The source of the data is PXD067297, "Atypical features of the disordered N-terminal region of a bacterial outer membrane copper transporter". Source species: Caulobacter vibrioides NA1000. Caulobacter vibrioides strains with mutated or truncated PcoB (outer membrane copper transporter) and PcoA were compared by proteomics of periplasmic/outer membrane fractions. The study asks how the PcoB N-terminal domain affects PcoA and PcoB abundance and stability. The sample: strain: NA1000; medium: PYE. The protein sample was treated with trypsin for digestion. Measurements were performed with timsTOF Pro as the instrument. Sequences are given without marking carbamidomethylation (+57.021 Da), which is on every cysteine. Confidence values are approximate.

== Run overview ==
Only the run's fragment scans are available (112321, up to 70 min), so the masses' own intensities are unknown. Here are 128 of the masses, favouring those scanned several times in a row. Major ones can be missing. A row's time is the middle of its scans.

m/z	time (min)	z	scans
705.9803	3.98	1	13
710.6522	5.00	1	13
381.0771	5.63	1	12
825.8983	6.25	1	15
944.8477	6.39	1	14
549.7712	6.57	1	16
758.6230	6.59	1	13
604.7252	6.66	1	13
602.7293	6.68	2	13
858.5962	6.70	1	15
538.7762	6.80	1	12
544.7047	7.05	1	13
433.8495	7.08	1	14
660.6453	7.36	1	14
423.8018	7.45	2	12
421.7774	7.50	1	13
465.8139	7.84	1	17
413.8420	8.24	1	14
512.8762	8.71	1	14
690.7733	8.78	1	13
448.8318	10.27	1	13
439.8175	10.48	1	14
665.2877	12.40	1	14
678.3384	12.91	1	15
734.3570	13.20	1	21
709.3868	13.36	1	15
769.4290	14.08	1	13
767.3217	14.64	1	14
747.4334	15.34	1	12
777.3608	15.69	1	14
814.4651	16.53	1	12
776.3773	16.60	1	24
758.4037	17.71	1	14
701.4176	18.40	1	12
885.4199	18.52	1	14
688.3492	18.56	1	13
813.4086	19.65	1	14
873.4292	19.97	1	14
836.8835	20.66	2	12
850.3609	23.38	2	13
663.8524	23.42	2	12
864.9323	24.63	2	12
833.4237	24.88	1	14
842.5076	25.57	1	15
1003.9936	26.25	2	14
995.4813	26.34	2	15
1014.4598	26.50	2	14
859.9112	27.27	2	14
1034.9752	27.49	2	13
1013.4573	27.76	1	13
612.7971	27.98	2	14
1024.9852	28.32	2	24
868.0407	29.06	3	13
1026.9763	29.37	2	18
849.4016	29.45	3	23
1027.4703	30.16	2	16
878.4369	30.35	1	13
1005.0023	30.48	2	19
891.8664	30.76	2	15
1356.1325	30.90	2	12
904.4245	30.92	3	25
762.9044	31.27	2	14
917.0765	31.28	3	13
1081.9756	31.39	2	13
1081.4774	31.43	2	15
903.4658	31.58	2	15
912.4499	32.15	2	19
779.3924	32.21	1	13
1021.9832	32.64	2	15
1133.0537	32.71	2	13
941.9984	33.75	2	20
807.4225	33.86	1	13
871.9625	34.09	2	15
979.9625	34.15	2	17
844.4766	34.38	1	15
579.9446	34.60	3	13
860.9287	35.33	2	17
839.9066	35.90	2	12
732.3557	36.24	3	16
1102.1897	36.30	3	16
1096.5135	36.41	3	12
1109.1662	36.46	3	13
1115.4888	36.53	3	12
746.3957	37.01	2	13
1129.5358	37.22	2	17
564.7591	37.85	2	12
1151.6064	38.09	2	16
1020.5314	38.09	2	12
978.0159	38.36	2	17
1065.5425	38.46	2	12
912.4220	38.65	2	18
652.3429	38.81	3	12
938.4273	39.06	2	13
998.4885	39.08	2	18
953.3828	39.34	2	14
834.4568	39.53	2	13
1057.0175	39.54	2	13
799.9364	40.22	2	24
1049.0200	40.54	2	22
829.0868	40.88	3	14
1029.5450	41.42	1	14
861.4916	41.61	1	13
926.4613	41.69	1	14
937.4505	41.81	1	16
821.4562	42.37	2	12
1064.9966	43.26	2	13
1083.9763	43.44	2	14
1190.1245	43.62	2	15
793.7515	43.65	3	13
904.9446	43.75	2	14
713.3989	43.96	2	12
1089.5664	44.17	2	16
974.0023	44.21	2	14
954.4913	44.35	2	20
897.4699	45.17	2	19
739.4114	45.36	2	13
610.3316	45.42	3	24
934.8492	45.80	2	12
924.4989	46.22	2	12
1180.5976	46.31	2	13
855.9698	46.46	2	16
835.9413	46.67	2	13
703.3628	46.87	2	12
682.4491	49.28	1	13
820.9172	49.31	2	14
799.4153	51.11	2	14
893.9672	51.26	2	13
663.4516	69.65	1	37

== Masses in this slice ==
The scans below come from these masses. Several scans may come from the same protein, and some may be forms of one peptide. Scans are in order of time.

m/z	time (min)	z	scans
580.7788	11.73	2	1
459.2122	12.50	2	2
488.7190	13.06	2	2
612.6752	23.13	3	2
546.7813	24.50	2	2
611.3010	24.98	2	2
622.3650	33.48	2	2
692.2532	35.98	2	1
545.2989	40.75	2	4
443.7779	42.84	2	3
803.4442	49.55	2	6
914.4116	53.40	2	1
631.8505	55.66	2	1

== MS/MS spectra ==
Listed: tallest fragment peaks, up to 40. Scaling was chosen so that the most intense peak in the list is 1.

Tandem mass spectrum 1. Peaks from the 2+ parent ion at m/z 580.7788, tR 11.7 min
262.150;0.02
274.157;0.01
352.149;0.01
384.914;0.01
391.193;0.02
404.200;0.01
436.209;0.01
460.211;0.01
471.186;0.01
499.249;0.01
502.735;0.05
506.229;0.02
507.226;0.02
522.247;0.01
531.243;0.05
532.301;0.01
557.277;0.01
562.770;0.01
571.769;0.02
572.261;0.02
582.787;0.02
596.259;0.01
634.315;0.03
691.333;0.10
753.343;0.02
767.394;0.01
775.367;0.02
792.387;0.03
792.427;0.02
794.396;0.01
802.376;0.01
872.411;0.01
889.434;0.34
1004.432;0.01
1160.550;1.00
Peaks accounted for: {"262.150": "y2+", "391.193": "y3+", "634.315": "y5+", "691.333": "y6+", "792.387": "y7+", "889.434": "y8+", "502.735": "y9++", "531.243": "y10++", "775.367": "y7-NH3+", "872.411": "y8-NH3+", "436.209": "y8-H2O++", "522.247": "y10-H2O++", "753.343": "b8-NH3+", "571.769": "precursor-H2O++", "572.261": "precursor-NH3++", "1160.550": "precursor+", "499.249": "PTGKD internal"}
Candidates:
  VGDPTGKDESR [very strong]
Protein: Tyrosine--tRNA ligase (tyrS, B8GWL9)

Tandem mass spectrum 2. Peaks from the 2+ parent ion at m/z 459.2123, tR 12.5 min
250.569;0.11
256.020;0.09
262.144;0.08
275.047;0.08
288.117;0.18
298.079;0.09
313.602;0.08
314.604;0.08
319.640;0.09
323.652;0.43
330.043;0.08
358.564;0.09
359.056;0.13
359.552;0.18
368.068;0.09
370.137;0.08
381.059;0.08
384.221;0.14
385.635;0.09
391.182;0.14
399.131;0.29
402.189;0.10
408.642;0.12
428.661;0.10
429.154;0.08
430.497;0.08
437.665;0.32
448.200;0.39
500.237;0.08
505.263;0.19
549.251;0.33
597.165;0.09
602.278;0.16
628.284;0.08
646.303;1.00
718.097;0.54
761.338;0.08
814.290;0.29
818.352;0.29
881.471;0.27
Against scan 1, this peptide measures about 243.13 Da lighter. Shifted by that mass: that scan's y5+ to 391.182 (y3+ here), y6+ to 448.200 (y4+ here), y7+ to 549.251 (y5+ here), y8+ to 646.303 (y6+ here).
Peaks accounted for: {"391.182": "y3+", "448.200": "y4+", "549.251": "y5+", "646.303": "y6+", "323.652": "y6++", "761.338": "y7+", "818.352": "y8+", "384.221": "PTGK internal"}
Candidates:
  VGDPTGKDE [very strong]
Protein: Tyrosine--tRNA ligase (tyrS, B8GWL9)

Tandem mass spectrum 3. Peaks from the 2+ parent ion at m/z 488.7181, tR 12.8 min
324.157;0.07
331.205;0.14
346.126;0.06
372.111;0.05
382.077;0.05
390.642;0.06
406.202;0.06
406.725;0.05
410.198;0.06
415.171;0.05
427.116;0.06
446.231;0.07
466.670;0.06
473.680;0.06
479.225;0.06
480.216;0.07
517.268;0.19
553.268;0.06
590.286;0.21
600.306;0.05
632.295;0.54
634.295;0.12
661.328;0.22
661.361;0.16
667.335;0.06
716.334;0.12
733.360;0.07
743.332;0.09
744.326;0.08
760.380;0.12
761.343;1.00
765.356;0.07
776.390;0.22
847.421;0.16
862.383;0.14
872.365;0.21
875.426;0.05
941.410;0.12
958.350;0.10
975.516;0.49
Peaks accounted for: {"331.205": "y3+", "446.231": "y4+", "517.268": "y5+", "632.295": "y6+", "761.343": "y7+", "862.383": "y8+", "743.332": "y7-H2O+"}
Candidates:
  NTEDADVGR [very strong]
Protein: Tyrosine--tRNA ligase (tyrS, B8GWL9)

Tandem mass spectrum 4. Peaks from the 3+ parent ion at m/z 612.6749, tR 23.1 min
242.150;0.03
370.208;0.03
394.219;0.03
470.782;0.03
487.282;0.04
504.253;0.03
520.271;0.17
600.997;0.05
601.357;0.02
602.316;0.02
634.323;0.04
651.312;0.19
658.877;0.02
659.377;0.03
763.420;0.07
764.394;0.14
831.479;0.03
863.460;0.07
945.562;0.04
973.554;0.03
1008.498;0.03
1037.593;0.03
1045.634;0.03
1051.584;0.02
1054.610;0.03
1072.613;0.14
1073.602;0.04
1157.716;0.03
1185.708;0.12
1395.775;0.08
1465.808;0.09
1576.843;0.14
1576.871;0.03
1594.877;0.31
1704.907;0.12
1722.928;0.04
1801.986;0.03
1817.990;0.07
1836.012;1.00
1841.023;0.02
Peaks accounted for: {"520.271": "y6+", "651.312": "y7+", "764.394": "y8+", "863.460": "y9+", "1073.602": "y11+", "601.357": "y12++", "1395.775": "y14+", "1594.877": "y16+", "1722.928": "y17+", "242.150": "b2+", "370.208": "b3+", "763.420": "b7+", "973.554": "b9+", "487.282": "b9++", "1185.708": "b11+", "658.877": "b12++", "1576.871": "y16-H2O+", "1704.907": "y17-H2O+", "1054.610": "b10-H2O+", "945.562": "a9+", "1157.716": "a11+", "1836.012": "precursor+", "394.219": "AGHK internal", "659.377": "b12++ iso1"}
Candidates:
  LQQAGHKPIVLMGGGTTK [very strong]
Protein: Tyrosine--tRNA ligase (tyrS, B8GWL9)

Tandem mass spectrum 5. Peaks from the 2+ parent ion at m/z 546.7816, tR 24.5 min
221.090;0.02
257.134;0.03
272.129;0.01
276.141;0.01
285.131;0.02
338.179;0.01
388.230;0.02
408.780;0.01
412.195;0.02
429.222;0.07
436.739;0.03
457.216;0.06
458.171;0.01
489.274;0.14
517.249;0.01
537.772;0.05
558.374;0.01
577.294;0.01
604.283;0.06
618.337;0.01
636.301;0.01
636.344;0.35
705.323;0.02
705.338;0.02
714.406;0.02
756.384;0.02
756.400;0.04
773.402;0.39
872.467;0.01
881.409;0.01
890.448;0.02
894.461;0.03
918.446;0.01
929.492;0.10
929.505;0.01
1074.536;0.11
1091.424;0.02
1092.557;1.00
Peaks accounted for: {"388.230": "y3+", "489.274": "y4+", "636.344": "y5+", "773.402": "y6+", "872.467": "y7+", "436.739": "y7++", "929.492": "y8+", "221.090": "b2+", "457.216": "b4+", "604.283": "b5+", "705.338": "b6+", "918.446": "b8+", "618.337": "y5-H2O+", "756.384": "y6-NH3+", "429.222": "a4+", "890.448": "a8+", "537.772": "precursor-H2O++", "1092.557": "precursor+", "285.131": "HF internal"}
Candidates:
  YGVHFTVNR [very strong]
Protein: Tyrosine--tRNA ligase (tyrS, B8GWL9)

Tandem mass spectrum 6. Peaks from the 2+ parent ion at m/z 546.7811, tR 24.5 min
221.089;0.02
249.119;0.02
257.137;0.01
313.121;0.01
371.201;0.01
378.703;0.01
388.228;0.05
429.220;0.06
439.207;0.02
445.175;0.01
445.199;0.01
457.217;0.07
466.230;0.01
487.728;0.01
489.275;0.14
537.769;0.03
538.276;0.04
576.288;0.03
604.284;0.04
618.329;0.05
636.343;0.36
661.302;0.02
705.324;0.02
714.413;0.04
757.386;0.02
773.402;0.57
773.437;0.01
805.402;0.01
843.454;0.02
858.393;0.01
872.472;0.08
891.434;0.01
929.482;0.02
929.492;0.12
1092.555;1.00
Same precursor as scan 5 and at about the same time. The peaks in common include that scan's b4+, b5+, y3+, y4+, y5+, y6+, y7+ and y8+.
Peaks accounted for: {"388.228": "y3+", "489.275": "y4+", "636.343": "y5+", "773.402": "y6+", "872.472": "y7+", "929.492": "y8+", "221.089": "b2+", "457.217": "b4+", "604.284": "b5+", "371.201": "y3-NH3+", "618.329": "y5-H2O+", "439.207": "b4-H2O+", "429.220": "a4+", "576.288": "a5+", "537.769": "precursor-H2O++", "1092.555": "precursor+", "538.276": "precursor-H2O++ iso1"}
Candidates:
  YGVHFTVNR [very strong]
Protein: Tyrosine--tRNA ligase (tyrS, B8GWL9)

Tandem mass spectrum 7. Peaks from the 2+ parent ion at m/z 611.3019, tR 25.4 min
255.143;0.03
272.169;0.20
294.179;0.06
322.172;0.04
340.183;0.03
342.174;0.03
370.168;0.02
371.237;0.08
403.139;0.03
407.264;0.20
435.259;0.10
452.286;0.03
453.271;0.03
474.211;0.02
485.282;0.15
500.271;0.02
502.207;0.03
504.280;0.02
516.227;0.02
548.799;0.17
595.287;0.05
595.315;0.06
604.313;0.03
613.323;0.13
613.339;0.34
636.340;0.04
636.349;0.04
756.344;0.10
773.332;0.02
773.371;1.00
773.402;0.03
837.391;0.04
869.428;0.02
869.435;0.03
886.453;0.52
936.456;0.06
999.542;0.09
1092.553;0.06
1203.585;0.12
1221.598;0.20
Peaks accounted for: {"636.349": "y5+", "773.402": "y6+", "1092.553": "y9+", "1221.598": "precursor+"}
Candidates:
  EYGVHFTVNR [strong]
Protein: Tyrosine--tRNA ligase (tyrS, B8GWL9)

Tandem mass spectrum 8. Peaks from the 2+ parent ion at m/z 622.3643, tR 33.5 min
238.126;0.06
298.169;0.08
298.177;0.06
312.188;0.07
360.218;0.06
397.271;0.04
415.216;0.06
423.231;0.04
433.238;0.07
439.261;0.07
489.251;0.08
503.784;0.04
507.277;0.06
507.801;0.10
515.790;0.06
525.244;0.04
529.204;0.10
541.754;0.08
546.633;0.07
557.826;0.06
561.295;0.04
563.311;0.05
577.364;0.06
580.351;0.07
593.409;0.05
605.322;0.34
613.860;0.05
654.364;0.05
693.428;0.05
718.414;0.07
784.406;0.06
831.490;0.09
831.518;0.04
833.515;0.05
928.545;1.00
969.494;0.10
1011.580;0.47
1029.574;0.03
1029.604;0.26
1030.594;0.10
Peaks accounted for: {"433.238": "y5+", "605.322": "y7+", "718.414": "y8+", "831.490": "y9+", "928.545": "y10+", "1029.604": "y11+", "1011.580": "y11-H2O+", "298.177": "b3-H2O+", "613.860": "precursor-NH3++"}
Candidates:
  LTTPLLATASGAK [very strong]
Protein: Tyrosine--tRNA ligase (tyrS, B8GWL9)

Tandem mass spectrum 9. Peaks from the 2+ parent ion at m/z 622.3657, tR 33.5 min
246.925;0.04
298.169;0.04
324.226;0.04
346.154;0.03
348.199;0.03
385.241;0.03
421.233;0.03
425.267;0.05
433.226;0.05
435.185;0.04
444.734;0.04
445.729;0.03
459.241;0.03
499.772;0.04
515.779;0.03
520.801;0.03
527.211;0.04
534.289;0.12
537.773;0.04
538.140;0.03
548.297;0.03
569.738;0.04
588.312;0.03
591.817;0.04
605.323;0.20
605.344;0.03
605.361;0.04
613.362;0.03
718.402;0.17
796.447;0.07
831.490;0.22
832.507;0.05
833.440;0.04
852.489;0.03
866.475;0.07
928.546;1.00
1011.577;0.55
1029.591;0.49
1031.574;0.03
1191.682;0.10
Same precursor as scan 8 and at about the same time. The peaks in common include scan 8's y7+, y8+, y9+, y10+ and y11+.
Peaks accounted for: {"534.289": "y6+", "605.323": "y7+", "718.402": "y8+", "831.490": "y9+", "928.546": "y10+", "1029.591": "y11+", "1011.577": "y11-H2O+", "613.362": "precursor-H2O++", "324.226": "PLL internal"}
Candidates:
  LTTPLLATASGAK [very strong]
Protein: Tyrosine--tRNA ligase (tyrS, B8GWL9)

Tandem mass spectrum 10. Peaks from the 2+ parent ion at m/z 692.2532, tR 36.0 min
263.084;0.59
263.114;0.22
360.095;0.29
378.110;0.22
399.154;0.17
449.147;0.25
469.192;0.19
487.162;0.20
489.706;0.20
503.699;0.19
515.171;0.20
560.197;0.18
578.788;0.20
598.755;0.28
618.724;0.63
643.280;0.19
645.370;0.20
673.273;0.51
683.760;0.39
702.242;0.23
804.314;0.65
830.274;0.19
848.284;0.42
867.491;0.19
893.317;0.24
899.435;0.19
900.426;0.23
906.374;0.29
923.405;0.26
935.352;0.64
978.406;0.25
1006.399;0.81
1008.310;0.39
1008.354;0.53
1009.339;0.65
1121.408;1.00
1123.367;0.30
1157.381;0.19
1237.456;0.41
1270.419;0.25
Peaks accounted for: {"263.084": "y2+", "378.110": "y3+", "449.147": "y4+", "848.284": "y7+", "1008.310": "y8+", "1270.419": "y10+", "673.273": "b5+", "804.314": "b6+", "935.352": "b7+", "1006.399": "b8+", "503.699": "b8++", "1121.408": "b9+", "618.724": "b10++", "360.095": "y3-H2O+", "830.274": "y7-H2O+"}
Candidates:
  IDFCHMMADDE [very strong]
Protein: GNAT-family holdfast biogenesis protein HfsK (hfsK, A0A0H3CE47)

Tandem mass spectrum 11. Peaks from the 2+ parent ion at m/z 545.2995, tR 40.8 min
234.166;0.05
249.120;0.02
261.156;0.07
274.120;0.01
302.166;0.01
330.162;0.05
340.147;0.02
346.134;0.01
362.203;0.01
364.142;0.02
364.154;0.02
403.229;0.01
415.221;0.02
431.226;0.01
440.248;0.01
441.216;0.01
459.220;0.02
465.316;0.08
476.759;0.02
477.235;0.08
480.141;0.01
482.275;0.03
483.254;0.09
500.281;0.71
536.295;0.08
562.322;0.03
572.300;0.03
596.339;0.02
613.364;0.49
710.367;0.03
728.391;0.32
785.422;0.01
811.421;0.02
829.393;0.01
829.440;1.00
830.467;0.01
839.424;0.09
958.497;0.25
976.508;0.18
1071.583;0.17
Peaks accounted for: {"403.229": "y3+", "500.281": "y4+", "613.364": "y5+", "728.391": "y6+", "829.440": "y7+", "415.221": "y7++", "976.508": "y8+", "261.156": "b2+", "362.203": "b3+", "477.235": "b4+", "482.275": "y4-H2O+", "483.254": "y4-NH3+", "596.339": "y5-NH3+", "811.421": "y7-H2O+", "958.497": "y8-H2O+", "459.220": "b4-H2O+", "572.300": "b5-H2O+", "536.295": "precursor-H2O++", "330.162": "TDL internal"}
Candidates:
  LFTDLPLDR [very strong]
Protein: Tyrosine--tRNA ligase (tyrS, B8GWL9)

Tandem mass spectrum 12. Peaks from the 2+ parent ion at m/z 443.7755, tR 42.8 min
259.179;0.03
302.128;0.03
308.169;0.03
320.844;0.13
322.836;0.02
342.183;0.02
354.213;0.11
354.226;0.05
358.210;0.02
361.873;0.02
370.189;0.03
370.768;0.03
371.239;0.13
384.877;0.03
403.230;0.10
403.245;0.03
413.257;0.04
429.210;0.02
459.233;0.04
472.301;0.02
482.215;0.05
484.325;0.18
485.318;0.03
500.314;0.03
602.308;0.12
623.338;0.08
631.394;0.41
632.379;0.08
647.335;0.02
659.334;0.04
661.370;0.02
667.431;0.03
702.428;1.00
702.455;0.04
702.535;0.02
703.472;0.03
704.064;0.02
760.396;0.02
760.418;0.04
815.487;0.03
Peaks accounted for: {"371.239": "y3+", "484.325": "y4+", "631.394": "y5+", "702.428": "y6+", "403.230": "b4+", "354.213": "y3-NH3+", "358.210": "FLP internal"}
Candidates:
  ALAFLPVR [very strong]
Protein: GNAT-family holdfast biogenesis protein HfsK (hfsK, A0A0H3CE47)

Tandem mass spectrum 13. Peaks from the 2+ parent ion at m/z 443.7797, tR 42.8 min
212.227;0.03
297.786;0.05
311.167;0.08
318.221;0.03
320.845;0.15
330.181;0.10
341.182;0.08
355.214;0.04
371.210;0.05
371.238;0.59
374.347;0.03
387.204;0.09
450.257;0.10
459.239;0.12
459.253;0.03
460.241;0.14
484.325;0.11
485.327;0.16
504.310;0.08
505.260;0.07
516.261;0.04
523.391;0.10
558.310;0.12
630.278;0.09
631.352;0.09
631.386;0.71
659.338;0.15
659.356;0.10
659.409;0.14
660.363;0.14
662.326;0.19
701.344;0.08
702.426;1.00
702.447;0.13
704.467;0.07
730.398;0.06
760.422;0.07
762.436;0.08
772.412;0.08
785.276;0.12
Same precursor as scan 12 and at about the same time. Shared peaks include that scan's y3+, y4+, y5+ and y6+.
Peaks accounted for: {"371.238": "y3+", "484.325": "y4+", "631.386": "y5+", "702.426": "y6+"}
Candidates:
  ALAFLPVR [very strong]
Protein: GNAT-family holdfast biogenesis protein HfsK (hfsK, A0A0H3CE47)

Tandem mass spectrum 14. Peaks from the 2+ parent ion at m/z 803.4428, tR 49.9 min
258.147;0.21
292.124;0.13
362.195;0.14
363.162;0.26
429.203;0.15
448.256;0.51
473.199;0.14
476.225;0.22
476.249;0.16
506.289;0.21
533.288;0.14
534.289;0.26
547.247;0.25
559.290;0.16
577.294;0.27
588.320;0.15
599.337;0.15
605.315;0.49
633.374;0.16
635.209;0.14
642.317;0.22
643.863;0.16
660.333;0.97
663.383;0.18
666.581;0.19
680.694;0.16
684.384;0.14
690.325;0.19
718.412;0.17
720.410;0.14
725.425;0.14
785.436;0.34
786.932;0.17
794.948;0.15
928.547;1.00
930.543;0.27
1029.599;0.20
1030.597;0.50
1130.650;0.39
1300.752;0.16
Compared with scan 9, the neutral mass is about 362.15 Da heavier. Shared peaks include that scan's y6+, y7+, y8+, y10+ and y11+.
Peaks accounted for: {"534.289": "y6+", "605.315": "y7+", "718.412": "y8+", "928.547": "y10+", "1029.599": "y11+", "1130.650": "y12+", "1300.752": "y14+", "363.162": "b4+", "476.249": "b5+", "577.294": "b6+", "258.147": "y3-NH3+", "506.289": "y11-H2O++", "559.290": "b6-H2O+", "660.333": "b7-H2O+", "448.256": "a5+", "794.948": "precursor-NH3++"}
Candidates:
  SAFGLTTPLLATASGAK [very strong]
Protein: Tyrosine--tRNA ligase (tyrS, B8GWL9)

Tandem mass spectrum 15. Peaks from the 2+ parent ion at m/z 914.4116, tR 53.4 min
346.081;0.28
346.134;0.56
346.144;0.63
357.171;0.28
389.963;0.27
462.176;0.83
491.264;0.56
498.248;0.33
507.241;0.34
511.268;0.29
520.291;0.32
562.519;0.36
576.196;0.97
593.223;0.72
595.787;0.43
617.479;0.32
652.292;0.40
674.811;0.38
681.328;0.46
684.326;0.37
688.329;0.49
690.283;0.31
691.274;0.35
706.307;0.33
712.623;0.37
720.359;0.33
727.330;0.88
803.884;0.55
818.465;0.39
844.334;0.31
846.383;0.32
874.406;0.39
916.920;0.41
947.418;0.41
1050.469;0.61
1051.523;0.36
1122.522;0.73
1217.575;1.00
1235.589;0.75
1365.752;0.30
Peaks accounted for: {"462.176": "y4+", "593.223": "y5+", "706.307": "y6+", "681.328": "b6+", "1122.522": "b11+", "1235.589": "b12+", "576.196": "y5-NH3+", "491.264": "b4-H2O+", "1217.575": "b12-H2O+", "346.144": "MVD internal"}
Candidates:
  FLTFGDGPTDAIMVDND [moderate]
Protein: Tyrosine--tRNA ligase (tyrS, B8GWL9), if the peptide is right

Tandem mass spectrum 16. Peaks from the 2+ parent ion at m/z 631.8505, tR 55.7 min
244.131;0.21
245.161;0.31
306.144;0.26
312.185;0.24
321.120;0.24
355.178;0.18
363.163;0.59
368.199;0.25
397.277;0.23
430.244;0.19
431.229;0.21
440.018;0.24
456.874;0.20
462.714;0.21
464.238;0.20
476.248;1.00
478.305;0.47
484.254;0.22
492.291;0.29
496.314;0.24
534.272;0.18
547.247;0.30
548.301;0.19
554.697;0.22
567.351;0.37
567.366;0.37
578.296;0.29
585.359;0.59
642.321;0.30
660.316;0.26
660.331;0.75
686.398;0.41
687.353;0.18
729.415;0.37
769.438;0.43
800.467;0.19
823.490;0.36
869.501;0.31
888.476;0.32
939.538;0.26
Relative to scan 14, this peptide measures about 343.18 Da lighter. Recurring here: that scan's b4+ and b5+. Moved by the same mass: that scan's y10+ to 585.359 (y6+ here), y11+ to 686.398 (y7+ here).
Peaks accounted for: {"585.359": "y6+", "686.398": "y7+", "306.144": "b3+", "363.163": "b4+", "476.248": "b5+", "888.476": "b9+", "244.131": "y3-H2O+", "567.351": "y6-H2O+", "769.438": "y8-H2O+", "939.538": "y10-H2O+", "660.331": "b7-H2O+", "496.314": "PLLAT internal"}
Candidates:
  SAFGLTTPLLATA [very strong]
Protein: Tyrosine--tRNA ligase (tyrS, B8GWL9)

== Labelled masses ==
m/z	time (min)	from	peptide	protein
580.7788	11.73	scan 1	VGDPTGKDESR	tyrS
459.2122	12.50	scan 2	VGDPTGKDE	tyrS
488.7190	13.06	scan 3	NTEDADVGR	tyrS
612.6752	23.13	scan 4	LQQAGHKPIVLMGGGTTK	tyrS
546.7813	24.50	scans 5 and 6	YGVHFTVNR	tyrS
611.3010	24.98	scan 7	EYGVHFTVNR	tyrS
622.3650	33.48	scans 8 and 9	LTTPLLATASGAK	tyrS
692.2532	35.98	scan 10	IDFCHMMADDE	hfsK
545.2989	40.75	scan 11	LFTDLPLDR	tyrS
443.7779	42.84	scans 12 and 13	ALAFLPVR	hfsK
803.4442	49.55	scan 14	SAFGLTTPLLATASGAK	tyrS
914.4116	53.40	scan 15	FLTFGDGPTDAIMVDND (uncertain)	tyrS, if the peptide is right
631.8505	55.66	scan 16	SAFGLTTPLLATA	tyrS

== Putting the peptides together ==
- Scans 1, 2, 3, 4, 5, 6, 7, 8, 9, 11, 14 and 16: 10 peptides of Tyrosine--tRNA ligase (tyrS, B8GWL9). These scans cover residues 66-94, 146-155, 223-239, 266-274 and 278-286 of its 419 residues. Scan 15 may belong here too.
- Scans 10, 12 and 13: 2 peptides of GNAT-family holdfast biogenesis protein HfsK (hfsK, A0A0H3CE47). These scans cover residues 65-72 and 113-123 of its 361 residues.